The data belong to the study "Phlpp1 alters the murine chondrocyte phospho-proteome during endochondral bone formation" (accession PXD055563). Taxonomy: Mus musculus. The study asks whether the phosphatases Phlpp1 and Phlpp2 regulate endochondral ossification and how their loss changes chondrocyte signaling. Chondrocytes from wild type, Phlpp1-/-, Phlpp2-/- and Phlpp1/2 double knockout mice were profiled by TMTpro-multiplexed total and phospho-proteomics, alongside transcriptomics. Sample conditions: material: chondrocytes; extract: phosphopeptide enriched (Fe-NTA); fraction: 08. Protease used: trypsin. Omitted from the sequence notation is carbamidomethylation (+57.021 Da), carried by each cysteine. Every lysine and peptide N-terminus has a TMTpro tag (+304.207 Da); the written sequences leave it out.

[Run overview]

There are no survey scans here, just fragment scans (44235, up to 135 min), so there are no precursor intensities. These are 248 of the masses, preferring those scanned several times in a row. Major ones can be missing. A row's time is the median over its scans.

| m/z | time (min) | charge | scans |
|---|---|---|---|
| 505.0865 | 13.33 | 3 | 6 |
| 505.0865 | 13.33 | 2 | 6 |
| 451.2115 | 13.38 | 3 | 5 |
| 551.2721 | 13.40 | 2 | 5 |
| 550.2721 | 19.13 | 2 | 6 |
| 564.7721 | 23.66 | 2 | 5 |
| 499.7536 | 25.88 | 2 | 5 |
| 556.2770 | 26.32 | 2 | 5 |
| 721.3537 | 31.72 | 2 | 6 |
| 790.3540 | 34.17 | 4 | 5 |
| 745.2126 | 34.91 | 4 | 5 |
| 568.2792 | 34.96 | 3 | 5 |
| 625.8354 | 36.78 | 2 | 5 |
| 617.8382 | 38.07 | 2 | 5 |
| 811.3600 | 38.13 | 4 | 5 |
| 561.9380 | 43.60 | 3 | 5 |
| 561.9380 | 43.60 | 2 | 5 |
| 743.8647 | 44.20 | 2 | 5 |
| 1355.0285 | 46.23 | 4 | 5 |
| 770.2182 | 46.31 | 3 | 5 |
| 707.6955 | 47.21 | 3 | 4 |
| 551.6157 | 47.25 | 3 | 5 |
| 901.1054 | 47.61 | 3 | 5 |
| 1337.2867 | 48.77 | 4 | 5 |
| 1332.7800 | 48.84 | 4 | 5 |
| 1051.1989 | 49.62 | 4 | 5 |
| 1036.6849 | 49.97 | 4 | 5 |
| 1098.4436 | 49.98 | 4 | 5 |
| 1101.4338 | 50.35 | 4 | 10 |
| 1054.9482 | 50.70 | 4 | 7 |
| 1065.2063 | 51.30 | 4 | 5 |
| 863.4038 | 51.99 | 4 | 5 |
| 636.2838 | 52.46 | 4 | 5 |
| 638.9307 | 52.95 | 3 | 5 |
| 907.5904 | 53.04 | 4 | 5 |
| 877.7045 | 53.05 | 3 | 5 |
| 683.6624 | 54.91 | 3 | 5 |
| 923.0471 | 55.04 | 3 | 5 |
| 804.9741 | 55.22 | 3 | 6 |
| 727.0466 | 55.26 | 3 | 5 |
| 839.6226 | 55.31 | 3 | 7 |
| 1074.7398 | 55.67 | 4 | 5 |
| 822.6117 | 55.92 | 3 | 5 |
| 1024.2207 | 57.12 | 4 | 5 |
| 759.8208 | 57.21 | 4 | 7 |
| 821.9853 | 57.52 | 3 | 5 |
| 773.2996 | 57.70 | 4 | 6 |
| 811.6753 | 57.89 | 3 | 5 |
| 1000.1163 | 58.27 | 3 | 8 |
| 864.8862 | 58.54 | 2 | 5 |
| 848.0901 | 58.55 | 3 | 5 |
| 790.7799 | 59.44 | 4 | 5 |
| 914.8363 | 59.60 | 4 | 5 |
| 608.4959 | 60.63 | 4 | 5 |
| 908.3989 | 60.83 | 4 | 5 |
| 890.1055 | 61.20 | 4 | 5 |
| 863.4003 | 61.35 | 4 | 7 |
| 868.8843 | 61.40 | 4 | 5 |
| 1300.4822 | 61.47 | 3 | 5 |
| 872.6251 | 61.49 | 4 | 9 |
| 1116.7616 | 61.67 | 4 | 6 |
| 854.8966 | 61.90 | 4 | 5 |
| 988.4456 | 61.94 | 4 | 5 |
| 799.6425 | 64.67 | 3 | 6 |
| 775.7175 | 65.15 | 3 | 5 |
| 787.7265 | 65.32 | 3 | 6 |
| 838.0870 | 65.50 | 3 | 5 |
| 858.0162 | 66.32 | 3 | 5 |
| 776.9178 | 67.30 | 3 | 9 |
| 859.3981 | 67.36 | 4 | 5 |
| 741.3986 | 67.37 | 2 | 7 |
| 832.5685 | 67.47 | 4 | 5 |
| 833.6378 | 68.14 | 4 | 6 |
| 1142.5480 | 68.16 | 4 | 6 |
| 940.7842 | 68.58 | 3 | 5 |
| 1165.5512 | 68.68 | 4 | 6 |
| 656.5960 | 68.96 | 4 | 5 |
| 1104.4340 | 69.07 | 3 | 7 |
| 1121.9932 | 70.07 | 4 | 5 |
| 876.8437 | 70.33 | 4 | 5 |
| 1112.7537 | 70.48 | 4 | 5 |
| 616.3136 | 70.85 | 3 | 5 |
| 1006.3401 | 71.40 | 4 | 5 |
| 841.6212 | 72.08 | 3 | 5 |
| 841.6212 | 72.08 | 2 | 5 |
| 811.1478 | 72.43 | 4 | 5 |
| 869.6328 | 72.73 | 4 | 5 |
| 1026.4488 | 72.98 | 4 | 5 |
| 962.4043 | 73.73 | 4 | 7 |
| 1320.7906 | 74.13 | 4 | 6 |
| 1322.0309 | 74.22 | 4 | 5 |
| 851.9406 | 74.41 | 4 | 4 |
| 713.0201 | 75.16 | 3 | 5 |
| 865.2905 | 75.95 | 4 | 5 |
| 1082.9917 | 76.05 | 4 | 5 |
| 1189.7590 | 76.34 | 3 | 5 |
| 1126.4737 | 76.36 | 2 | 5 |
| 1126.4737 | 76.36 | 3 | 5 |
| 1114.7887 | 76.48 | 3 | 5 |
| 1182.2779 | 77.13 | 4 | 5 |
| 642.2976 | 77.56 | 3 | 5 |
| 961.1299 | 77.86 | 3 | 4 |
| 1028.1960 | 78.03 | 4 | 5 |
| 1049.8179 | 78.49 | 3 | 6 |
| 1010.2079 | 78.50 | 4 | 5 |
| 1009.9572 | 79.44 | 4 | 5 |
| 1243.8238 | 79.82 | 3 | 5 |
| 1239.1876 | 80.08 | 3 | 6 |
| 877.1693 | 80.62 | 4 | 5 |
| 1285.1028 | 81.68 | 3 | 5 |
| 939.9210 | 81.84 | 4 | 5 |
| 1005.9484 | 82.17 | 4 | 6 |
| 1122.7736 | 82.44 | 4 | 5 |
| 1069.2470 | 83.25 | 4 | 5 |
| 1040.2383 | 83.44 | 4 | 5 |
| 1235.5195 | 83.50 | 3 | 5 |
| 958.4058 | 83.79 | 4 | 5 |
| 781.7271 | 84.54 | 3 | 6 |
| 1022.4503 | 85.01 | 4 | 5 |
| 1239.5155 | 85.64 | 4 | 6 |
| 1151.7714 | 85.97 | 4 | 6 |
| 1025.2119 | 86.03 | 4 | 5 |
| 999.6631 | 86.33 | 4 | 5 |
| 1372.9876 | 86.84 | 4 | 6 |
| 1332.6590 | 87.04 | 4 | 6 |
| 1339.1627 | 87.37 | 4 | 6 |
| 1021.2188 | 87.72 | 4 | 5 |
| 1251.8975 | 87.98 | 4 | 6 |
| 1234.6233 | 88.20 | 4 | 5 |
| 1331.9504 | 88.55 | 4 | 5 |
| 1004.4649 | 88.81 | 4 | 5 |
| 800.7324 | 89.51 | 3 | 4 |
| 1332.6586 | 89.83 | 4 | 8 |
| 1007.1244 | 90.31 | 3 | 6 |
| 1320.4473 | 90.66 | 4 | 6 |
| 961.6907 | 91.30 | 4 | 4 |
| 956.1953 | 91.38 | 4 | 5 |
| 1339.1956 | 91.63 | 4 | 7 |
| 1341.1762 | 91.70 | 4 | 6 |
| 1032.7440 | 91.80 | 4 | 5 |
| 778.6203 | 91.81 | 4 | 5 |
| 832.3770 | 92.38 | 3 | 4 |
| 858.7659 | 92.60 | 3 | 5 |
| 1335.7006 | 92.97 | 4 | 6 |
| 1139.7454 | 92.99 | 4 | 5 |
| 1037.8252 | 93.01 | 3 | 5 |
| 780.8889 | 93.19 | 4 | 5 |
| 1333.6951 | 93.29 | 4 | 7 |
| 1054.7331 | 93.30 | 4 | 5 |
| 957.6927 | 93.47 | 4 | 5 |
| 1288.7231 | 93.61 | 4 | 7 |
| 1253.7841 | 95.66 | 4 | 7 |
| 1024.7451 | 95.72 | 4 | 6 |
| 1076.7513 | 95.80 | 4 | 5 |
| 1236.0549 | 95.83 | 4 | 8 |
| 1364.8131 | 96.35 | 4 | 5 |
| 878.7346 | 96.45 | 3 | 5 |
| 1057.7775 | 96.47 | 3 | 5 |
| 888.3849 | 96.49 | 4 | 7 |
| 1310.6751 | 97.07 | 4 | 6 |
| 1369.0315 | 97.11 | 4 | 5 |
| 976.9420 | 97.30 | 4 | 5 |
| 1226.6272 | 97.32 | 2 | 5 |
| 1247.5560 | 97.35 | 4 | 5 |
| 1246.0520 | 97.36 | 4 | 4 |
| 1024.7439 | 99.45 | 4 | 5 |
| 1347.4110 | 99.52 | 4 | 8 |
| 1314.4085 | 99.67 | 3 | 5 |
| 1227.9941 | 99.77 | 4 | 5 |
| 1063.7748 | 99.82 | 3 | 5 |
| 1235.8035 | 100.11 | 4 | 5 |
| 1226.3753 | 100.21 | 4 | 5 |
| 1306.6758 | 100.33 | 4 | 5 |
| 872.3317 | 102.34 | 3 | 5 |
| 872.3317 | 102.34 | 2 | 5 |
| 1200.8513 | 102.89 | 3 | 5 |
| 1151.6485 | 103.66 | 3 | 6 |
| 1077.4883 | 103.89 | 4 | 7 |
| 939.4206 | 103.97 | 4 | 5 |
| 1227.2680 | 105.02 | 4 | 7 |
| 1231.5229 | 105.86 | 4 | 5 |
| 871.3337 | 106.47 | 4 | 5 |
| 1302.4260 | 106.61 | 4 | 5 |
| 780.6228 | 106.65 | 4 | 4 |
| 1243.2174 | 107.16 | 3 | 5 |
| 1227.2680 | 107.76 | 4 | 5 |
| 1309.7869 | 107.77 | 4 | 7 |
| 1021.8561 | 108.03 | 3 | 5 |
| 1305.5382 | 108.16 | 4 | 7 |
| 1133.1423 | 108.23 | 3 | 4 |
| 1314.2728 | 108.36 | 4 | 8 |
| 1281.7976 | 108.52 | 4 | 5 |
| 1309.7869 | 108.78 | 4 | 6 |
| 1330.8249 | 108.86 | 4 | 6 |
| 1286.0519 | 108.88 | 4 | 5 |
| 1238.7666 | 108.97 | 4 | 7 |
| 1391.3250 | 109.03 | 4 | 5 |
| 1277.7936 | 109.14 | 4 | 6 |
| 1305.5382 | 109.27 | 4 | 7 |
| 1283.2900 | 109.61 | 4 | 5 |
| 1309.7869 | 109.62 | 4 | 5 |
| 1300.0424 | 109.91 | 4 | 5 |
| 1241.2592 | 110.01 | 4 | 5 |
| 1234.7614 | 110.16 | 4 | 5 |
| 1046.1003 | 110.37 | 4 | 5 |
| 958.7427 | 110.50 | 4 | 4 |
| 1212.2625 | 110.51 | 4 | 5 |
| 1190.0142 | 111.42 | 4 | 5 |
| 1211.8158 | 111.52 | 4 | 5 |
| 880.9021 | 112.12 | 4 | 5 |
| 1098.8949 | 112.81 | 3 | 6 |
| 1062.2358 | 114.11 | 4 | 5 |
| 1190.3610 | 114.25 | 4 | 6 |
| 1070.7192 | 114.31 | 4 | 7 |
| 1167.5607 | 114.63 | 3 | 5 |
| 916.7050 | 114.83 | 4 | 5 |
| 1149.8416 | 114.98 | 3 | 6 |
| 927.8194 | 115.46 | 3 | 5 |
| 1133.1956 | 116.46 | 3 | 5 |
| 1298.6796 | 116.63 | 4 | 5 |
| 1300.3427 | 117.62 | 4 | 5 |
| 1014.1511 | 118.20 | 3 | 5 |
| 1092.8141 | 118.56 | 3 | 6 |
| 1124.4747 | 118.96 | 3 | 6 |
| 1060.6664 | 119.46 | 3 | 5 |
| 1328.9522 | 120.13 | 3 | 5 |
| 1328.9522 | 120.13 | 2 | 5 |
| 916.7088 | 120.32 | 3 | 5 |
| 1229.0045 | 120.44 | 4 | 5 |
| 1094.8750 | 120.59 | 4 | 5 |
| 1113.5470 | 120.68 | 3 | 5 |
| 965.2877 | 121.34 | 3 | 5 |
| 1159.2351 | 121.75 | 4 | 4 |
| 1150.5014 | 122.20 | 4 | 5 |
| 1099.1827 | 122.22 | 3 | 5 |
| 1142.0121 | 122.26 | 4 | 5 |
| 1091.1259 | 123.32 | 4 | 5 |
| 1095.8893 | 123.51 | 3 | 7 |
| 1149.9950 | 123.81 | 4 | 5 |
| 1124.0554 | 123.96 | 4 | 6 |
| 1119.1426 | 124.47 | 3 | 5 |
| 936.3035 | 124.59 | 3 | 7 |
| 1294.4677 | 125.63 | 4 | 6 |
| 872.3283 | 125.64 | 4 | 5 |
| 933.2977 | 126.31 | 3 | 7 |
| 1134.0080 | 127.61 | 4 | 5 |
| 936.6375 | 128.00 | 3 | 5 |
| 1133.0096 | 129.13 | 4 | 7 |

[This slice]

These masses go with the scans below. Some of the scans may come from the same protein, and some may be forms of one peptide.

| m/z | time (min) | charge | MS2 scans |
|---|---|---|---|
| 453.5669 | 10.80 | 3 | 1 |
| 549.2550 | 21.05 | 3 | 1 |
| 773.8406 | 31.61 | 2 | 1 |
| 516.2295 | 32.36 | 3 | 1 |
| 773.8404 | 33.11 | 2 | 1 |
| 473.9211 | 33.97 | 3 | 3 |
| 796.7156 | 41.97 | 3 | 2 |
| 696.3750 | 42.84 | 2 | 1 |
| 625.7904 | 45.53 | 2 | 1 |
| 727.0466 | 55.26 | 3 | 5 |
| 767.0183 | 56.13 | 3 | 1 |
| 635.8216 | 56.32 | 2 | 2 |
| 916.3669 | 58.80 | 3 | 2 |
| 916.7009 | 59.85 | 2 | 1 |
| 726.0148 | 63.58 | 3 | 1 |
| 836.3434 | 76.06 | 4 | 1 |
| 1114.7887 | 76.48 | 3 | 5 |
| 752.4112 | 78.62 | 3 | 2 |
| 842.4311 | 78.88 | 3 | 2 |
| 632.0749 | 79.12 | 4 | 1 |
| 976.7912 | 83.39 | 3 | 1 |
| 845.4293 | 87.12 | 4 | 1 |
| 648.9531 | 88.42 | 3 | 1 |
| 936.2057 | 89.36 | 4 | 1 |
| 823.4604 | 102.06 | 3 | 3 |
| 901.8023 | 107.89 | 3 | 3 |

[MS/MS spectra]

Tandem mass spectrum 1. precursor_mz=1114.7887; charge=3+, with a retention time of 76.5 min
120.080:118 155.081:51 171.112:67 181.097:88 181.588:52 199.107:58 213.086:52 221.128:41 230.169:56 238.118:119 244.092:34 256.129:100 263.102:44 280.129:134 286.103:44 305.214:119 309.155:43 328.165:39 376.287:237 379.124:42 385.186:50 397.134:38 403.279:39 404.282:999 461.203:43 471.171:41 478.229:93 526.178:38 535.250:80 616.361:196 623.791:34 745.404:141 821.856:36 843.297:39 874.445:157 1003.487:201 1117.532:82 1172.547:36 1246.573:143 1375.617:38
Sequences that fit: {"VPDEEENEESDTETSTSDS[+79.9663]AAEAGPTFN": "very low", "VPDEEENEESDTETSTS[+79.9663]DSAAEAGPTFN": "very low", "VPDEEENEESDTETS[+79.9663]TSDSAAEAGPTFN": "very low", "VPDEEENEES[+79.9663]DTETSTSDSAAEAGPTFN": "very low"}
Source protein: DNA topoisomerase 2-alpha (Top2a, Q01320), if the peptide is right
Matched peaks (first sequence): 120.08 immonium F, 155.08 int. GP, 171.11 int. PT-CO, 181.10 int. PT-H2O, 199.11 int. PT, 213.09 int. PD, 238.12 int. GPT-H2O, 244.09 int. EN, 256.13 int. GPT, 263.10 y2-NH3+, 280.13 y2+, 305.21 cleaved tag, 376.29 a1+, 404.28 b1+, 461.20 y4-NH3+, 471.17 int. PDEE, 478.23 y4+, 535.25 y5+, 616.36 b3+, 745.40 b4+, 874.45 b5+, 1003.49 b6+, 1117.53 b7+, 1246.57 b8+, 1375.62 b9+

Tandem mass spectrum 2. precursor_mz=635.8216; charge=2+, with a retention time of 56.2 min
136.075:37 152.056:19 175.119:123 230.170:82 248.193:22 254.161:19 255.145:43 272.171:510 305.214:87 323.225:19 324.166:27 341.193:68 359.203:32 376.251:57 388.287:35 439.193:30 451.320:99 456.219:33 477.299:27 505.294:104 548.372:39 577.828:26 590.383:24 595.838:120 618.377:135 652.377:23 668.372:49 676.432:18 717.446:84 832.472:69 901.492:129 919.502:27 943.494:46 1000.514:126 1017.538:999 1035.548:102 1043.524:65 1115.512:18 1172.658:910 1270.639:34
Sequences that fit: {"AELVDS[+79.9663]PR": "very high"}
Source protein: Coiled-coil domain-containing protein 8 homolog (Ccdc8, D3YZV8)
Matched peaks: 175.12 y1+, 254.16 y2-H2O+, 255.15 y2-NH3+, 272.17 y2+, 305.21 cleaved tag, 341.19 y3-H3PO4+, 376.25 b1+, 439.19 y7-H2O++, 456.22 y4-H3PO4+, 477.30 a2+, 505.29 b2+, 590.38 a3+, 618.38 b3+, 668.37 y6-H3PO4+, 717.45 b4+, 832.47 b5+, 901.49 b6-H3PO4+, 1270.64 precursor+

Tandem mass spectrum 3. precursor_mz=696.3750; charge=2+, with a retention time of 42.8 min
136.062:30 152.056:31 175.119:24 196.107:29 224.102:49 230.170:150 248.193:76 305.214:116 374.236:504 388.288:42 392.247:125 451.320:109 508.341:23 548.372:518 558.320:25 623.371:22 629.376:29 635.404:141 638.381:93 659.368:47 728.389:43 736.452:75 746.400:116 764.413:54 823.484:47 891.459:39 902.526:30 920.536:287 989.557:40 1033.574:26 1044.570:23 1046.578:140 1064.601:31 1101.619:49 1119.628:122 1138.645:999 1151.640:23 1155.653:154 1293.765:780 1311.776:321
Sequences that fit: {"S[+79.9663]PSTSPK": "very high"}
Source protein: Transmembrane protein 209 (Tmem209, Q8BRG8)
Matched peaks: 305.21 cleaved tag, 451.32 y1+, 548.37 y2+, 558.32 b3-H3PO4+, 635.40 y3+, 659.37 b4-H3PO4+, 736.45 y4+, 746.40 b5-H3PO4+, 823.48 y5+, 902.53 y6-H2O+, 920.54 y6+

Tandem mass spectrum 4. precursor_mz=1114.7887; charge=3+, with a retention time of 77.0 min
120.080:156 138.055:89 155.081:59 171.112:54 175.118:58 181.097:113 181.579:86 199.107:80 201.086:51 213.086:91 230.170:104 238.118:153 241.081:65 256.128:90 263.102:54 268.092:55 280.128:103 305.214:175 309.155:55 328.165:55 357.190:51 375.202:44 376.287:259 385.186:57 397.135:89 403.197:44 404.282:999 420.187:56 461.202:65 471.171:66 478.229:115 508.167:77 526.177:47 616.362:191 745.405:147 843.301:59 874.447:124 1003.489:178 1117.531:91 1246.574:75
Sequences that fit: {"VPDEEENEESDTETSTSDS[+79.9663]AAEAGPTFN": "very low", "VPDEEENEESDTETSTS[+79.9663]DSAAEAGPTFN": "very low", "VPDEEENEESDTETS[+79.9663]TSDSAAEAGPTFN": "very low", "VPDEEENEES[+79.9663]DTETSTSDSAAEAGPTFN": "very low"}
Source protein: DNA topoisomerase 2-alpha (Top2a, Q01320), if the peptide is right
Matched peaks (first sequence): 120.08 immonium F, 155.08 int. GP, 171.11 int. PT-CO, 181.10 int. PT-H2O, 199.11 int. PT, 201.09 int. AE, 213.09 int. PD, 238.12 int. GPT-H2O, 256.13 int. GPT, 263.10 y2-NH3+, 280.13 y2+, 305.21 cleaved tag, 376.29 a1+, 403.20 int. GPTF, 404.28 b1+, 461.20 y4-NH3+, 471.17 int. PDEE, 478.23 y4+, 616.36 b3+, 745.41 b4+, 874.45 b5+, 1003.49 b6+, 1117.53 b7+, 1246.57 b8+

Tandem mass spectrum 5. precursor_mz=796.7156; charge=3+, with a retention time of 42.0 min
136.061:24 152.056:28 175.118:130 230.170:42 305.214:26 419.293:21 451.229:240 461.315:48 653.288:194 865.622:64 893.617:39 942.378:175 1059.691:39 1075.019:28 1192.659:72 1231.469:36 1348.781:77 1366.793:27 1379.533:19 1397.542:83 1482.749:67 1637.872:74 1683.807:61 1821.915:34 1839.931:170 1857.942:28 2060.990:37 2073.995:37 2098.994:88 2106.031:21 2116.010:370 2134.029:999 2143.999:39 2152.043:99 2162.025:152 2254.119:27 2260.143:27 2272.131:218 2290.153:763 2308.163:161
Sequences that fit: {"RKPS[+79.9663]SSDSSDSDFER": "high"}
Source protein: DNA topoisomerase 2-alpha (Top2a, Q01320)
Matched peaks: 175.12 y1+, 305.21 cleaved tag, 451.23 y3+, 461.32 b1+, 653.29 y5+, 865.62 a2+, 893.62 b2+, 942.38 y8+, 1059.69 b4-H3PO4+, 1231.47 y11+, 1348.78 b7-H3PO4+, 1397.54 y13-H3PO4+, 1637.87 b10-H3PO4+, 1839.93 b12-H3PO4+

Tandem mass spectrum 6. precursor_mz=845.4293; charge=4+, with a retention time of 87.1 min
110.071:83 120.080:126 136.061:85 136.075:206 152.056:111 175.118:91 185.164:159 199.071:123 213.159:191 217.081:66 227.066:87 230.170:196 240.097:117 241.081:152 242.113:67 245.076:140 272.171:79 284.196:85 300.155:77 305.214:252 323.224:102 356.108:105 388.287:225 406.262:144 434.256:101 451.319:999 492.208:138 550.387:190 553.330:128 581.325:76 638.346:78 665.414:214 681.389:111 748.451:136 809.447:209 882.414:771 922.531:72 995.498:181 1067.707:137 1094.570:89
Sequences that fit: {"EFGEDLVEQNSSYVQDS[+79.9663]PSKK": "low", "EFGEDLVEQNS[+79.9663]SYVQDSPSKK": "very low", "EFGEDLVEQNSS[+79.9663]YVQDSPSKK": "very low"}
Source protein: mRNA cap guanine-N(7) methyltransferase (Rnmt, Q9D0L8)
Matched peaks (first sequence): 120.08 immonium F, 136.08 immonium Y, 185.16 int. LV-CO, 213.16 int. LV, 217.08 int. ED-CO, 227.07 int. ED-H2O, 245.08 int. ED, 305.21 cleaved tag, 406.26 a1+, 434.26 b1+, 451.32 y1+, 553.33 a2+, 581.33 b2+, 638.35 b3+, 882.41 b5+, 995.50 b6+, 1067.71 y4+, 1094.57 b7+

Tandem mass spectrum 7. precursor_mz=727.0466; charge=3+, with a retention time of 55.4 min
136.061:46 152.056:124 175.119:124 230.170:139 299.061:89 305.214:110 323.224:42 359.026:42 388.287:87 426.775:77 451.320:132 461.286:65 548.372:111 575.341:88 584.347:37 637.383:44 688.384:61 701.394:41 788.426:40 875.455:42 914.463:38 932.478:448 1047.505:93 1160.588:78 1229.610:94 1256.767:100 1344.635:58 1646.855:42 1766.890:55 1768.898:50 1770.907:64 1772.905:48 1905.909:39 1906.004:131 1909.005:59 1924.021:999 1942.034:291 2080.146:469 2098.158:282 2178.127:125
Sequences that fit: unknown

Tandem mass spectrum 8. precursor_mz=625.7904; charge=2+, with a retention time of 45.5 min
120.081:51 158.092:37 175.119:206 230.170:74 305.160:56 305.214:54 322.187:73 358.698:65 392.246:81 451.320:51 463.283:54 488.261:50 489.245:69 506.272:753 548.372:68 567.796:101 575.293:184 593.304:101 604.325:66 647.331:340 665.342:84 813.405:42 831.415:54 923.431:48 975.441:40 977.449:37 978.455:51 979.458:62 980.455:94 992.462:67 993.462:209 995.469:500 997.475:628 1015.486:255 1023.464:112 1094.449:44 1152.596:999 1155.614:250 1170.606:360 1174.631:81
Sequences that fit: {"SADS[+79.9663]PSFR": "very high"}
Source protein: Mitogen-activated protein kinase kinase kinase 3 (Map3k3, Q61084)
Matched peaks: 120.08 immonium F, 158.09 y1-NH3+, 175.12 y1+, 305.16 y2-NH3+, 305.21 cleaved tag, 322.19 y2+, 392.25 b1+, 463.28 b2+, 488.26 y4-H2O+, 489.25 y4-NH3+, 506.27 y4+, 575.29 y5-H3PO4+, 647.33 b4-H3PO4+, 831.42 b6-H3PO4+

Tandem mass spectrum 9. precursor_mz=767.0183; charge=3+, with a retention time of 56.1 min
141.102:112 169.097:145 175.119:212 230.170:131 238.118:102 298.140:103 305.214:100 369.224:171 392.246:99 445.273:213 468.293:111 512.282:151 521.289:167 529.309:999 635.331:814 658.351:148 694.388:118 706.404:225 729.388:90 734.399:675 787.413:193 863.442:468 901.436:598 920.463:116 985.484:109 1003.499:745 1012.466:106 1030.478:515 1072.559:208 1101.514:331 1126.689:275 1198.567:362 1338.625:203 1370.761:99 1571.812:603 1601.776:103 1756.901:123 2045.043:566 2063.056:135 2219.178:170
Sequences that fit: {"SENVEGT[+79.9663]PAEDGAEPGSLR": "very high"}
Source protein: DNA topoisomerase 2-alpha (Top2a, Q01320)
Matched peaks: 141.10 int. PA-CO, 169.10 int. PA, 175.12 y1+, 298.14 int. PAE, 305.21 cleaved tag, 392.25 b1+, 512.28 y5-NH3+, 521.29 b2+, 529.31 y5+, 635.33 b3+, 658.35 y6+, 706.40 a4+, 729.39 y7+, 734.40 b4+, 863.44 b5+, 901.44 y9+, 920.46 b6+, 1003.50 b7-H3PO4+, 1012.47 y10-H2O+, 1030.48 y10+, 1101.51 y11+, 1198.57 y12+, 1338.63 y14-H3PO4+

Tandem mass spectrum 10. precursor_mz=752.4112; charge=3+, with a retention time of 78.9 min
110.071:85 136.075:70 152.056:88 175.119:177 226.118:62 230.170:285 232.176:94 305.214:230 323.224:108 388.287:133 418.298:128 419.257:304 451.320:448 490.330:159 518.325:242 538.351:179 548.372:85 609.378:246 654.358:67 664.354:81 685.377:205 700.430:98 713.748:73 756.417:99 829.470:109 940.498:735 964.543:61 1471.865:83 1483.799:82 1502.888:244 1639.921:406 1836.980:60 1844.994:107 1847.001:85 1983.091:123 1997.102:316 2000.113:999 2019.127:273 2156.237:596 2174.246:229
Sequences that fit: {"NVPTKS[+79.9663]PSAPINWR": "high"}
Source protein: Mitogen-activated protein kinase kinase kinase 3 (Map3k3, Q61084)
Matched peaks: 175.12 y1+, 305.21 cleaved tag, 419.26 b1+, 490.33 a2+, 518.33 b2+, 609.38 b6-H3PO4++, 685.38 y5+, 756.42 y6+, 940.50 y8+, 1639.92 y12-H3PO4+, 1836.98 y13+

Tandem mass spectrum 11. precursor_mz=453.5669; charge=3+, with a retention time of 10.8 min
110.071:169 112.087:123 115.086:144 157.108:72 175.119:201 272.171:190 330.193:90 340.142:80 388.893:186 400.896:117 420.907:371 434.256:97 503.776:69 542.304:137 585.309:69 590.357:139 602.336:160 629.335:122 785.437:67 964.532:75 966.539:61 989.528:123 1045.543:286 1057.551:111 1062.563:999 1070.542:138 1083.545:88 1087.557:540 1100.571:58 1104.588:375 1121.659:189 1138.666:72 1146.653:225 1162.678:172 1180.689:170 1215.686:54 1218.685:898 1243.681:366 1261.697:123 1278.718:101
Sequences that fit: {"ERS[+79.9663]PSRSR": "high"}
Source protein: Cleavage and polyadenylation specificity factor subunit 7 (Cpsf7, Q8BTV2)
Matched peaks: 112.09 immonium R-NH3, 157.11 y1-H2O+, 175.12 y1+, 330.19 b3-H3PO4++, 420.91 precursor-H3PO4+++, 434.26 b1+, 585.31 y5-NH3+, 590.36 b2+, 602.34 y5+

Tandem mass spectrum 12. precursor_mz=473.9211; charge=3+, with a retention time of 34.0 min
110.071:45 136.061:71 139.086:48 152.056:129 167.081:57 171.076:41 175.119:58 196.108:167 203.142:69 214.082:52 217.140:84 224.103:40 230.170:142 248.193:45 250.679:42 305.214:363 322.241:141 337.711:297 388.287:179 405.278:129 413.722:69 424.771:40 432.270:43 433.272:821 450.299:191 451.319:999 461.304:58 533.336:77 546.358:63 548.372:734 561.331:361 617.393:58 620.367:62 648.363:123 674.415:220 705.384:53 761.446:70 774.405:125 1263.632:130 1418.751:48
Sequences that fit: {"QQSGS[+79.9663]PK": "very high"}
Source protein: CDKN2A-interacting protein (Cdkn2aip, Q8BI72)
Matched peaks: 305.21 cleaved tag, 337.71 y4-H3PO4++, 405.28 a1+, 433.27 b1+, 451.32 y1+, 533.34 a2+, 548.37 y2+, 561.33 b2+, 617.39 y3-H3PO4+, 620.37 a3+, 648.36 b3+, 674.42 y4-H3PO4+, 705.38 b4+, 761.45 y5-H3PO4+, 774.41 b5-H3PO4+

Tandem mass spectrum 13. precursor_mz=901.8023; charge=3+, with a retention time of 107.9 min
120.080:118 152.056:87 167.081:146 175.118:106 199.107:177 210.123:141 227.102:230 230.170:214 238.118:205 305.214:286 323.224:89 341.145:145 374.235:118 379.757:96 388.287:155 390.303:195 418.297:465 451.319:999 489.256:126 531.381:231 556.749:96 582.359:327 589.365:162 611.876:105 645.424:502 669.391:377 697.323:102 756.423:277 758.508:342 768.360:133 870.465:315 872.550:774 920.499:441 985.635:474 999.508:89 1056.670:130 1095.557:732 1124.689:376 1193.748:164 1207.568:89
Sequences that fit: {"IINLNLAS[+79.9663]PASEPENSSMK": "very high"}
Source protein: MORC family CW-type zinc finger protein 3 (Morc3, F7BJB9)
Matched peaks: 199.11 int. EP-CO, 227.10 int. EP, 305.21 cleaved tag, 341.15 int. PEN, 390.30 a1+, 418.30 b1+, 451.32 y1+, 531.38 b2+, 582.36 y2+, 645.42 b3+, 669.39 y3+, 756.42 y4+, 758.51 b4+, 870.47 y5+, 872.55 b5+, 985.64 b6+, 999.51 y6+, 1056.67 b7+

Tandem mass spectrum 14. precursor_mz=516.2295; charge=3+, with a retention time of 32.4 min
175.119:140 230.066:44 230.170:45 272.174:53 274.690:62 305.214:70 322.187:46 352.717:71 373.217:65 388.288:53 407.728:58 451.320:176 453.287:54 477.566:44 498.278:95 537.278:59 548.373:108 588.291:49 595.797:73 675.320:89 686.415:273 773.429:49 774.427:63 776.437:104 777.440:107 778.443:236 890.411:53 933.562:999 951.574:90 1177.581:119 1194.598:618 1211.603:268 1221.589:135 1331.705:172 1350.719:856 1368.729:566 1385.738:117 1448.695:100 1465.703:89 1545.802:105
Sequences that fit: {"RSQS[+79.9663]S[+79.9663]SQFR": "low", "RS[+79.9663]QSS[+79.9663]SQFR": "very low"}
Source protein: Serine/threonine-protein phosphatase 2A 56 kDa regulatory subunit epsilon isoform (Ppp2r5e, Q61151)
Matched peaks (first sequence): 175.12 y1+, 305.21 cleaved tag, 322.19 y2+, 373.22 b4-H3PO4++, 537.28 y4+

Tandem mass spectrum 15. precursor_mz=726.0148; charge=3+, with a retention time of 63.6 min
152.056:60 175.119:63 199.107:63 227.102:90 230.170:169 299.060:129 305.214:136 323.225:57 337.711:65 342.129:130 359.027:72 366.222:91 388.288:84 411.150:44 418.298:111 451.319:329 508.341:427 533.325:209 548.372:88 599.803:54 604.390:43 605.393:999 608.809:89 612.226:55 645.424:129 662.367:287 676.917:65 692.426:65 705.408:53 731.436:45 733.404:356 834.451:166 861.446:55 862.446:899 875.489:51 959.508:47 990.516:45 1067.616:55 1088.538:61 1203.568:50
Sequences that fit: {"LDEAEPEDSGGS[+79.9663]PGK": "high", "LDEAEPEDS[+79.9663]GGSPGK": "very low"}
Source protein: Cholesin (Chlsn, Q9CXL3)
Matched peaks (first sequence): 199.11 int. EP-CO, 227.10 int. EP, 305.21 cleaved tag, 337.71 y4-H3PO4++, 342.13 int. PED, 366.22 y5-H3PO4++, 418.30 b1+, 451.32 y1+, 508.34 y2+, 533.33 b2+, 605.39 y3+, 608.81 y10-H3PO4++, 662.37 b3+, 705.41 a4+, 731.44 y5-H3PO4+, 733.40 b4+, 834.45 a5+, 862.45 b5+, 875.49 y7-H3PO4+, 959.51 b6+, 990.52 y8-H3PO4+, 1088.54 b7+, 1203.57 b8+

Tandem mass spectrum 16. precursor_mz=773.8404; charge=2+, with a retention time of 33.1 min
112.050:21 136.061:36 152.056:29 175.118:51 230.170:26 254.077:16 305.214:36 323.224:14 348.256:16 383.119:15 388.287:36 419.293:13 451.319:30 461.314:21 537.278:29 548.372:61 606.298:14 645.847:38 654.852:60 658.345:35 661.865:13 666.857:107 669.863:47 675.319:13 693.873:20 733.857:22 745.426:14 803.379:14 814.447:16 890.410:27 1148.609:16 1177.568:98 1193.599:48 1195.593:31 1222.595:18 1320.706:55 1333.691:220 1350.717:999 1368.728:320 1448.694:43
Sequences that fit: {"RS[+79.9663]QSS[+79.9663]SQFR": "low", "RSQS[+79.9663]S[+79.9663]SQFR": "very low"}
Source protein: Serine/threonine-protein phosphatase 2A 56 kDa regulatory subunit epsilon isoform (Ppp2r5e, Q61151)
Matched peaks (first sequence): 175.12 y1+, 305.21 cleaved tag, 461.31 b1+, 537.28 y4+, 606.30 y5-H3PO4+, 745.43 b4-H3PO4+

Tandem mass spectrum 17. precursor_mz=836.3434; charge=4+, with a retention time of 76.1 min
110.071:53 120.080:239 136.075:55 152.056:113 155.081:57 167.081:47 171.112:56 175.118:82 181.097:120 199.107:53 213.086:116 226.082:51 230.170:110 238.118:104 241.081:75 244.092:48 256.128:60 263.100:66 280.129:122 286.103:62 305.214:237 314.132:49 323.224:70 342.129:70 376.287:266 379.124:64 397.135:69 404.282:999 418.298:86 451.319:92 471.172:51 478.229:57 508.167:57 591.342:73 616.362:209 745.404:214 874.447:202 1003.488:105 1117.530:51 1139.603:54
Sequences that fit: {"VPDEEENEESDTETSTSDS[+79.9663]AAEAGPTFN": "very low", "VPDEEENEESDTETSTS[+79.9663]DSAAEAGPTFN": "very low", "VPDEEENEESDTETS[+79.9663]TSDSAAEAGPTFN": "very low", "VPDEEENEES[+79.9663]DTETSTSDSAAEAGPTFN": "very low"}
Source protein: DNA topoisomerase 2-alpha (Top2a, Q01320), if the peptide is right
Matched peaks (first sequence): 120.08 immonium F, 155.08 int. GP, 171.11 int. PT-CO, 181.10 int. PT-H2O, 199.11 int. PT, 213.09 int. PD, 226.08 int. EN-H2O, 238.12 int. GPT-H2O, 244.09 int. EN, 256.13 int. GPT, 263.10 y2-NH3+, 280.13 y2+, 305.21 cleaved tag, 342.13 int. PDE, 376.29 a1+, 404.28 b1+, 471.17 int. PDEE, 478.23 y4+, 616.36 b3+, 745.40 b4+, 874.45 b5+, 1003.49 b6+, 1117.53 b7+

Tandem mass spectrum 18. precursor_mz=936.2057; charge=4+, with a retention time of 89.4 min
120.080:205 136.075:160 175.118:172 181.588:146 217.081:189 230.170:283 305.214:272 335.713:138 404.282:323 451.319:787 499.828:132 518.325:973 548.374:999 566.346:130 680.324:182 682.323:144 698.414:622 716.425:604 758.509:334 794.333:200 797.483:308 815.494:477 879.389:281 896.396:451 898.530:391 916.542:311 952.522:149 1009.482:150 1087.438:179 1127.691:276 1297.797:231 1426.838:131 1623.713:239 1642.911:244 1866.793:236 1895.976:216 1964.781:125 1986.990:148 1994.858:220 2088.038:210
Sequences that fit: {"VNPTVTFSENYTCS[+79.9663]DSEEGLEKDK": "low", "VNPTVTFS[+79.9663]ENYTCSDSEEGLEKDK": "very low", "VNPTVTFSENYT[+79.9663]CSDSEEGLEKDK": "very low", "VNPTVTFSENYTCSDS[+79.9663]EEGLEKDK": "very low"}
Source protein: cGMP-inhibited 3',5'-cyclic phosphodiesterase 3A (Pde3a, Q9Z0X4)
Matched peaks (first sequence): 120.08 immonium F, 136.08 immonium Y, 217.08 int. SE, 305.21 cleaved tag, 404.28 b1+, 451.32 y1+, 499.83 y3++, 518.33 b2+, 566.35 y2+, 698.41 b4-H2O+, 716.43 b4+, 797.48 b5-H2O+, 815.49 b5+, 898.53 b6-H2O+, 916.54 b6+, 1127.69 y4+, 1297.80 y6+, 1426.84 y7+, 1642.91 y9+, 1986.99 y12-H3PO4+, 2088.04 y13-H3PO4+

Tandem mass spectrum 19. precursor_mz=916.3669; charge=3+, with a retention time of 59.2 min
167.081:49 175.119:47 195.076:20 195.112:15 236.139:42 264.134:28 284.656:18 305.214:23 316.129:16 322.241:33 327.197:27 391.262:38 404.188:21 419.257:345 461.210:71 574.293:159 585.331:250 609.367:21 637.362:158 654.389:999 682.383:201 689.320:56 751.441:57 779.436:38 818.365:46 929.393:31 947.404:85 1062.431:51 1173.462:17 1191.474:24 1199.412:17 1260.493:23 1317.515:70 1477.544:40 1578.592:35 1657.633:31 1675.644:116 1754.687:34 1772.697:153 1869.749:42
Sequences that fit: {"NPS[+79.9663]PPPPTCGS[+79.9663]EDEEDLGGGDR": "very high"}
Source protein: Protein SAAL1 (Saal1, Q9D2C2)
Matched peaks: 175.12 y1+, 195.11 int. PP, 305.21 cleaved tag, 391.26 a1+, 404.19 y4+, 419.26 b1+, 461.21 y5+, 574.29 y6+, 585.33 b3-H3PO4+, 682.38 b4-H3PO4+, 689.32 y7+, 779.44 b5-H3PO4+, 818.37 y8+, 929.39 y9-H2O+, 947.40 y9+, 1062.43 y10+, 1173.46 y11-H2O+, 1191.47 y11+, 1260.49 y12-H3PO4+, 1317.52 y13-H3PO4+, 1477.54 y14-H3PO4+, 1578.59 y15-H3PO4+, 1675.64 y16-H3PO4+, 1772.70 y17-H3PO4+, 1869.75 y18-H3PO4+

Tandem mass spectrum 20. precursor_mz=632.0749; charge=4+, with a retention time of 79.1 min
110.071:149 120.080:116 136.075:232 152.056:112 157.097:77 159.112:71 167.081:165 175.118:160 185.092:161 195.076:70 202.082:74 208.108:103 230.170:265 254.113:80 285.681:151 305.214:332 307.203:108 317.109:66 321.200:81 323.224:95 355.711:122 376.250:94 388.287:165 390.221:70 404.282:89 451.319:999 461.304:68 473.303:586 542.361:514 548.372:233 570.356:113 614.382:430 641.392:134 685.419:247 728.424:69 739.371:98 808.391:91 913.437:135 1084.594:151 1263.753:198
Sequences that fit: {"VS[+79.9663]PASSVDSNIPSSQAYK": "very high"}
Source protein: AF4/FMR2 family member 4 (Aff4, Q9ESC8)
Matched peaks: 136.08 immonium Y, 157.10 int. PS-CO, 167.08 int. PS-H2O, 185.09 int. PS, 202.08 int. SN, 305.21 cleaved tag, 317.11 int. DSN, 404.28 b1+, 451.32 y1+, 473.30 b2-H3PO4+, 570.36 b3-H3PO4+, 614.38 y2+, 641.39 b4-H3PO4+, 685.42 y3+, 728.42 b5-H3PO4+, 739.37 b4+, 808.39 b5-H2O+, 913.44 b6+, 1084.59 y7+

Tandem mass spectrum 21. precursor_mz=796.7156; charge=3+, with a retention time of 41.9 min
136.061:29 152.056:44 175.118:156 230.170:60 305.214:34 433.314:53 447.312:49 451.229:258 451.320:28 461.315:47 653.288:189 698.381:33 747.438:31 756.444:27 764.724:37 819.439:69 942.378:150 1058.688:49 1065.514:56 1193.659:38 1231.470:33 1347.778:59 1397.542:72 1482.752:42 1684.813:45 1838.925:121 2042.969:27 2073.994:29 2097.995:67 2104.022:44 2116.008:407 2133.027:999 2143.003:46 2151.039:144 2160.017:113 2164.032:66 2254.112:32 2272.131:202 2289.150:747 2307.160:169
The same precursor as scan 5 and at about the same time. Recurring here: scan 5's b1+, y1+, y3+, y5+, y8+ and y11+.
Sequences that fit: {"RKPS[+79.9663]SSDSSDSDFER": "moderate", "RKPSSS[+79.9663]DSSDSDFER": "very low", "RKPSS[+79.9663]SDSSDSDFER": "very low"}
Source protein: DNA topoisomerase 2-alpha (Top2a, Q01320)
Matched peaks (first sequence): 175.12 y1+, 305.21 cleaved tag, 447.31 b2++, 451.23 y3+, 461.32 b1+, 653.29 y5+, 819.44 b10-H3PO4++, 942.38 y8+, 1231.47 y11+, 1397.54 y13-H3PO4+

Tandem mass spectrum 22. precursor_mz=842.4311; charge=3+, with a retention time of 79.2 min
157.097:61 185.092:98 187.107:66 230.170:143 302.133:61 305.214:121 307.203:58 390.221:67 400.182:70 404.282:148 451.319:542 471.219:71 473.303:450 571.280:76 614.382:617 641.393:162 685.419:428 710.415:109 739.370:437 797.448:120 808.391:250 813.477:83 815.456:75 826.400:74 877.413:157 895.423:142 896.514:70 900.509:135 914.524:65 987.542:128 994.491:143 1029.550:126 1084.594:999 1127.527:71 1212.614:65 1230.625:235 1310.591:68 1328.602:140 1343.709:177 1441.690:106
The same neutral mass as scan 20, in a different charge state and at about the same time. The peaks in common include scan 20's b1+, b4+, y1+, y2+, y3+ and y7+.
Sequences that fit: {"VS[+79.9663]PASSVDSNIPSSQAYK": "very high"}
Source protein: AF4/FMR2 family member 4 (Aff4, Q9ESC8)
Matched peaks: 157.10 int. PS-CO, 185.09 int. PS, 187.11 int. SV, 302.13 int. SVD, 305.21 cleaved tag, 400.18 int. PSSQ, 404.28 b1+, 451.32 y1+, 471.22 int. PSSQA, 473.30 b2-H3PO4+, 571.28 b2+, 614.38 y2+, 641.39 b4-H3PO4+, 685.42 y3+, 739.37 b4+, 808.39 b5-H2O+, 813.48 y4+, 815.46 b6-H3PO4+, 826.40 b5+, 895.42 b6-H2O+, 900.51 y5+, 914.52 b7-H3PO4+, 987.54 y6+, 994.49 b7-H2O+, 1029.55 b8-H3PO4+, 1084.59 y7+, 1127.53 b8+, 1230.63 b10-H3PO4+, 1310.59 b10-H2O+, 1328.60 b10+, 1343.71 b11-H3PO4+, 1441.69 b11+

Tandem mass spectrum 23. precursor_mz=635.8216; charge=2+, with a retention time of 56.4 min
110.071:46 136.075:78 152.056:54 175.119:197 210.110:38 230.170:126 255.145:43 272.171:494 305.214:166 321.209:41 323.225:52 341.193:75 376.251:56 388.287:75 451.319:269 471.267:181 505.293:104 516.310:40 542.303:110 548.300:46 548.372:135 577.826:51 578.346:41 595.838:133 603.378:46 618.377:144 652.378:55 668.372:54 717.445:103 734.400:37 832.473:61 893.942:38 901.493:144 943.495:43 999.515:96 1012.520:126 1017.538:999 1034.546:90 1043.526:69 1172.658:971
Same precursor as scan 2 and at about the same time. Shared peaks include scan 2's b1+, b2+, b3+, b4+, b5+, y1+ and y2+.
Sequences that fit: {"AELVDS[+79.9663]PR": "very high"}
Source protein: Coiled-coil domain-containing protein 8 homolog (Ccdc8, D3YZV8)
Matched peaks: 175.12 y1+, 255.15 y2-NH3+, 272.17 y2+, 305.21 cleaved tag, 341.19 y3-H3PO4+, 376.25 b1+, 505.29 b2+, 618.38 b3+, 668.37 y6-H3PO4+, 717.45 b4+, 832.47 b5+, 901.49 b6-H3PO4+

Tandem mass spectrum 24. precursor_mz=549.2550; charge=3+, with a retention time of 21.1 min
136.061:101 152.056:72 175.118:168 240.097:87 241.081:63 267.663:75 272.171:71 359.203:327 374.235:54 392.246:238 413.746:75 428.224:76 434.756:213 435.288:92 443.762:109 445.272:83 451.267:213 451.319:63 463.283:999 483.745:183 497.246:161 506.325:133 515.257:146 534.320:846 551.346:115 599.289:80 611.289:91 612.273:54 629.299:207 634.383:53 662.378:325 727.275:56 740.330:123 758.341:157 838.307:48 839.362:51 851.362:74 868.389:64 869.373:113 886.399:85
Sequences that fit: {"SAAQQENSS[+79.9663]PSR": "high"}
Source protein: CDKN2A-interacting protein (Cdkn2aip, Q8BI72)
Matched peaks: 175.12 y1+, 359.20 y3+, 392.25 b1+, 428.22 y4-H3PO4+, 435.29 a2+, 445.27 b2-H2O+, 463.28 b2+, 506.33 a3+, 515.26 y5-H3PO4+, 534.32 b3+, 629.30 y6-H3PO4+, 634.38 a4+, 662.38 b4+, 727.28 y6+, 758.34 y7-H3PO4+, 838.31 y7-H2O+, 886.40 y8-H3PO4+

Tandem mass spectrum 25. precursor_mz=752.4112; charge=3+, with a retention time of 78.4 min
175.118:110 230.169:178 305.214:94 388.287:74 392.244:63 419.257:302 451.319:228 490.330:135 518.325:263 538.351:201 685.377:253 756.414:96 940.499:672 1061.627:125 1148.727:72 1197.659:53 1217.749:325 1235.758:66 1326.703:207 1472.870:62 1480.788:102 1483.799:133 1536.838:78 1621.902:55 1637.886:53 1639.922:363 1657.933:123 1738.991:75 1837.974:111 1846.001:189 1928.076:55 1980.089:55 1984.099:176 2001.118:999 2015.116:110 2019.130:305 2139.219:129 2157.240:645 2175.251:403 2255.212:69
Same precursor as scan 10. Shared peaks include that scan's b1+, b2+, y1+, y5+, y6+ and y8+.
Sequences that fit: {"NVPTKS[+79.9663]PSAPINWR": "high"}
Source protein: Mitogen-activated protein kinase kinase kinase 3 (Map3k3, Q61084)
Matched peaks: 175.12 y1+, 305.21 cleaved tag, 419.26 b1+, 490.33 a2+, 518.33 b2+, 685.38 y5+, 756.41 y6+, 940.50 y8+, 1148.73 b5+, 1217.75 b6-H3PO4+, 1472.87 b9-H3PO4+, 1639.92 y12-H3PO4+, 1738.99 y13-H3PO4+, 2255.21 precursor+

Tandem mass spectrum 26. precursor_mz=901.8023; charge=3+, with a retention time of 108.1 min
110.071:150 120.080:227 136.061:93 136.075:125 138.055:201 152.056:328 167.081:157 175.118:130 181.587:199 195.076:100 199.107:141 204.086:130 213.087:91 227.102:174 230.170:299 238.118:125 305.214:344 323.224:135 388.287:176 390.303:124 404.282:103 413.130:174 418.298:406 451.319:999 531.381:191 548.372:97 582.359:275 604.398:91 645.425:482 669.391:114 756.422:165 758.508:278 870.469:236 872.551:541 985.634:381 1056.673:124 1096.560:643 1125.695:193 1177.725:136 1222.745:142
Same precursor as scan 13 and at about the same time. Shared peaks include that scan's b5+, b6+, b7+, y1+, y2+, y3+, y4+ and y5+.
Sequences that fit: {"IINLNLAS[+79.9663]PASEPENSSMK": "high", "IINLNLASPAS[+79.9663]EPENSSMK": "very low"}
Source protein: MORC family CW-type zinc finger protein 3 (Morc3, F7BJB9)
Matched peaks (first sequence): 199.11 int. EP-CO, 227.10 int. EP, 305.21 cleaved tag, 390.30 a1+, 418.30 b1+, 451.32 y1+, 531.38 b2+, 582.36 y2+, 645.43 b3+, 669.39 y3+, 756.42 y4+, 758.51 b4+, 870.47 y5+, 872.55 b5+, 985.63 b6+, 1056.67 b7+, 1096.56 y7+, 1125.70 b8-H3PO4+, 1222.75 b9-H3PO4+

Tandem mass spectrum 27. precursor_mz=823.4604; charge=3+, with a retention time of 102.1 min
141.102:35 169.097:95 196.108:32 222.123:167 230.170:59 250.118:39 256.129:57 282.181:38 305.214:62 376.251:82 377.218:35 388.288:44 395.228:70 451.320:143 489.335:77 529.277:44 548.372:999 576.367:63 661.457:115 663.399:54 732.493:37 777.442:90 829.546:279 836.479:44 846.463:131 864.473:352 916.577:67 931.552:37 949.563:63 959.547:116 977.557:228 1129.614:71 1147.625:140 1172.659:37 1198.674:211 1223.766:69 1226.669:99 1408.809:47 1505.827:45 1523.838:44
Sequences that fit: {"ALSSGGSITS[+79.9663]PPLSPALPK": "high"}
Source protein: GRB10 interacting GYF protein 2 (Gigyf2, G3UYR9)
Matched peaks: 141.10 int. PA-CO, 169.10 int. PA, 256.13 int. SPA, 282.18 int. PAL, 305.21 cleaved tag, 376.25 b1+, 395.23 int. PPLS, 451.32 y1+, 489.34 b2+, 548.37 y2+, 576.37 b3+, 661.46 y3+, 663.40 b4+, 732.49 y4+, 777.44 b6+, 829.55 y5+, 836.48 a7+, 846.46 y13++, 864.47 b7+, 916.58 y6+, 949.56 a8+, 959.55 b8-H2O+, 977.56 b8+, 1147.63 b10-H3PO4+, 1223.77 y9+

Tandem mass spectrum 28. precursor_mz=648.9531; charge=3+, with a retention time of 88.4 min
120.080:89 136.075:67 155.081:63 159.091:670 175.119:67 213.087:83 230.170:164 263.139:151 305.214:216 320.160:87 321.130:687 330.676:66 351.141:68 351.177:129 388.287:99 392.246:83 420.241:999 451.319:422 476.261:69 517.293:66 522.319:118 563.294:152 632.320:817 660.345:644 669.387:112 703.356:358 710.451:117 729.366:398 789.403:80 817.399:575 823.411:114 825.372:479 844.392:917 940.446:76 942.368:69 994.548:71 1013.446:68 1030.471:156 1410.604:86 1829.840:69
Sequences that fit: {"DPDANWDS[+79.9663]PSRGPF": "very high"}
Source protein: AF4/FMR2 family member 4 (Aff4, Q9ESC8)
Matched peaks: 120.08 immonium F, 155.08 int. GP, 159.09 immonium W, 213.09 int. PD, 263.14 y2+, 305.21 cleaved tag, 320.16 y3+, 330.68 y6++, 392.25 a1+, 420.24 b1+, 476.26 y4+, 517.29 b2+, 563.29 y5+, 632.32 b3+, 660.35 y6+, 703.36 b4+, 729.37 y7-H3PO4+, 789.40 a5+, 817.40 b5+, 844.39 y8-H3PO4+, 942.37 y8+, 1030.47 y9-H3PO4+

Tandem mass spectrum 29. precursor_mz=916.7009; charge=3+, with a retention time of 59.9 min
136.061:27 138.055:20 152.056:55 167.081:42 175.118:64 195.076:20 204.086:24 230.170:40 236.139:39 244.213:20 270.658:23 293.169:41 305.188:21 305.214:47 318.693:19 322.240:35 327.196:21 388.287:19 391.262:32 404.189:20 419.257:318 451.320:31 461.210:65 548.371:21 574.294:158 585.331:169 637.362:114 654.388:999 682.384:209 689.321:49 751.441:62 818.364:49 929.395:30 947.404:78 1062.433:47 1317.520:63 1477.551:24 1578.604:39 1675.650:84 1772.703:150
Sequences that fit: {"NPS[+79.9663]PPPPTCGS[+79.9663]EDEEDLGGGDR as its M+1 isotope": "high"}
Source protein: Protein SAAL1 (Saal1, Q9D2C2)
Matched peaks: 175.12 y1+, 305.21 cleaved tag, 391.26 a1+, 404.19 y4+, 419.26 b1+, 461.21 y5+, 574.29 y6+, 585.33 b3-H3PO4+, 682.38 b4-H3PO4+, 689.32 y7+, 818.36 y8+, 929.40 y9-H2O+, 947.40 y9+, 1062.43 y10+, 1317.52 y13-H3PO4+, 1477.55 y14-H3PO4+, 1578.60 y15-H3PO4+, 1675.65 y16-H3PO4+, 1772.70 y17-H3PO4+

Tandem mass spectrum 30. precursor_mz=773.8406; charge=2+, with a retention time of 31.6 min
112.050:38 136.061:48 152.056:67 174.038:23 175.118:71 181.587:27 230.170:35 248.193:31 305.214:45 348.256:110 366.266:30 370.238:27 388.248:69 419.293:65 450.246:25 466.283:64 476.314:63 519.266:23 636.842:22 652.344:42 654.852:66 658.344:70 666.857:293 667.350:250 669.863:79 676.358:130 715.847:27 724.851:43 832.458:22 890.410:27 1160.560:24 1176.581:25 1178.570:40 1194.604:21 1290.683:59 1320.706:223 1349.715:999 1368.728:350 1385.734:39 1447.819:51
Sequences that fit: {"RS[+79.9663]QSSS[+79.9663]QFR": "very low", "RSQSS[+79.9663]S[+79.9663]QFR": "very low", "RSQS[+79.9663]SS[+79.9663]QFR": "very low"}
Source protein: Serine/threonine-protein phosphatase 2A 56 kDa regulatory subunit epsilon isoform (Ppp2r5e, Q61151)
Matched peaks (first sequence): 175.12 y1+, 305.21 cleaved tag, 450.25 y3+, 519.27 y4-H3PO4+, 724.85 precursor-H3PO4++, 832.46 b5-H3PO4+

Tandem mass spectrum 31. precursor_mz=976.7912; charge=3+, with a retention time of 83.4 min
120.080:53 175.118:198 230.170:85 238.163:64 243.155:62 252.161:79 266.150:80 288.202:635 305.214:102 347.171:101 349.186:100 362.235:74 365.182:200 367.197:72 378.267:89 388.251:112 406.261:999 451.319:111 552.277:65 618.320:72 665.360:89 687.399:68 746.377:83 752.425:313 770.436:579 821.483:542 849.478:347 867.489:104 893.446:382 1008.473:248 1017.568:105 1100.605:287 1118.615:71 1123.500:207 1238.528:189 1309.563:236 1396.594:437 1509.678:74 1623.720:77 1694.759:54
Sequences that fit: {"TPPST[+79.9663]PPATANLSADDDFQNTDLR": "high"}
Source protein: Deoxynucleoside triphosphate triphosphohydrolase SAMHD1 (Samhd1, Q60710)
Matched peaks: 120.08 immonium F, 175.12 y1+, 266.15 int. PPA, 288.20 y2+, 305.21 cleaved tag, 365.18 y6-NH3++, 367.20 int. PPAT, 378.27 a1+, 406.26 b1+, 552.28 int. PPATAN, 618.32 y5+, 687.40 b4+, 746.38 y6+, 770.44 b5-H3PO4+, 867.49 b6-H3PO4+, 893.45 y7+, 1008.47 y8+, 1123.50 y9+, 1238.53 y10+, 1309.56 y11+, 1396.59 y12+, 1509.68 y13+, 1623.72 y14+, 1694.76 y15+

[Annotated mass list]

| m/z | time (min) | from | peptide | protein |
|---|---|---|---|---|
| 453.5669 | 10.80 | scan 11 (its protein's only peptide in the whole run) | ERS[+79.9663]PSRSR | Cpsf7 (rests on one peptide) |
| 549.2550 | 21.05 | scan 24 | SAAQQENSS[+79.9663]PSR | Cdkn2aip |
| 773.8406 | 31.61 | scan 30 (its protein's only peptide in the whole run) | RS[+79.9663]QSSS[+79.9663]QFR (site uncertain) | Ppp2r5e (rests on one peptide) |
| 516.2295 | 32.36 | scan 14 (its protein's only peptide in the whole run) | RSQS[+79.9663]S[+79.9663]SQFR (site uncertain) | Ppp2r5e (rests on one peptide) |
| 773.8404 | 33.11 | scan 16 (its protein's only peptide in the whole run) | RS[+79.9663]QSS[+79.9663]SQFR (site uncertain) | Ppp2r5e (rests on one peptide) |
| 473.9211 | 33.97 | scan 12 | QQSGS[+79.9663]PK | Cdkn2aip |
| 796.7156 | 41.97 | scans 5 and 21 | RKPS[+79.9663]SSDSSDSDFER | Top2a |
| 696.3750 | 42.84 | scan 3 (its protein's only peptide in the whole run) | S[+79.9663]PSTSPK | Tmem209 (rests on one peptide) |
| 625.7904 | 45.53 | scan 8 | SADS[+79.9663]PSFR | Map3k3 |
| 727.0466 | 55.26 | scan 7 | unassigned | - |
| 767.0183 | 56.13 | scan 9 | SENVEGT[+79.9663]PAEDGAEPGSLR | Top2a |
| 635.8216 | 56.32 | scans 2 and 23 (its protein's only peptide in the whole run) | AELVDS[+79.9663]PR | Ccdc8 (rests on one peptide) |
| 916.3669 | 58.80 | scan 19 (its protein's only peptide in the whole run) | NPS[+79.9663]PPPPTCGS[+79.9663]EDEEDLGGGDR | Saal1 (rests on one peptide) |
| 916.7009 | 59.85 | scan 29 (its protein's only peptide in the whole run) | NPS[+79.9663]PPPPTCGS[+79.9663]EDEEDLGGGDR as its M+1 isotope | Saal1 (rests on one peptide) |
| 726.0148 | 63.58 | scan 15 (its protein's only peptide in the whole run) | LDEAEPEDSGGS[+79.9663]PGK (site uncertain) | Chlsn (rests on one peptide) |
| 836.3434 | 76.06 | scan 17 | VPDEEENEESDTETSTSDS[+79.9663]AAEAGPTFN (only a guess) | Top2a, if the peptide is right |
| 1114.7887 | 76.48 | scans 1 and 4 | VPDEEENEESDTETSTSDS[+79.9663]AAEAGPTFN (only a guess) | Top2a, if the peptide is right |
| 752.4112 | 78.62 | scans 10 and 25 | NVPTKS[+79.9663]PSAPINWR | Map3k3 |
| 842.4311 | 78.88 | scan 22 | VS[+79.9663]PASSVDSNIPSSQAYK | Aff4 |
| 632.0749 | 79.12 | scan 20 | VS[+79.9663]PASSVDSNIPSSQAYK | Aff4 |
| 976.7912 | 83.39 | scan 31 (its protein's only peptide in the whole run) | TPPST[+79.9663]PPATANLSADDDFQNTDLR | Samhd1 (rests on one peptide) |
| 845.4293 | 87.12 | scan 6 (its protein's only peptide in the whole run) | EFGEDLVEQNSSYVQDS[+79.9663]PSKK (site uncertain) | Rnmt (rests on one peptide) |
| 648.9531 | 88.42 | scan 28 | DPDANWDS[+79.9663]PSRGPF | Aff4 |
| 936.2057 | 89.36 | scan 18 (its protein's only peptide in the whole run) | VNPTVTFSENYTCS[+79.9663]DSEEGLEKDK (site uncertain) | Pde3a (rests on one peptide) |
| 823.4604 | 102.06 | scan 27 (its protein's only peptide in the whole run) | ALSSGGSITS[+79.9663]PPLSPALPK | Gigyf2 (rests on one peptide) |
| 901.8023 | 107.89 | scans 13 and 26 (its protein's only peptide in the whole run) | IINLNLAS[+79.9663]PASEPENSSMK | Morc3 (rests on one peptide) |

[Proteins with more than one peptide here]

- Scans 5, 9 and 21: 2 peptides of DNA topoisomerase 2-alpha (Top2a, Q01320). These scans cover residues 1239-1257 and 1462-1476 of its 1528 residues. Scans 1, 4 and 17 may belong here too.
- Scans 8, 10 and 25: 2 peptides of Mitogen-activated protein kinase kinase kinase 3 (Map3k3, Q61084). These scans cover residues 234-241 and 350-363 of its 626 residues.
- Scans 12 and 24: 2 peptides of CDKN2A-interacting protein (Cdkn2aip, Q8BI72). These scans cover residues 161-172 and 258-264 of its 563 residues.
- Scans 20, 22 and 28: 2 peptides of AF4/FMR2 family member 4 (Aff4, Q9ESC8). These scans cover residues 210-223 and 481-498 of its 1160 residues.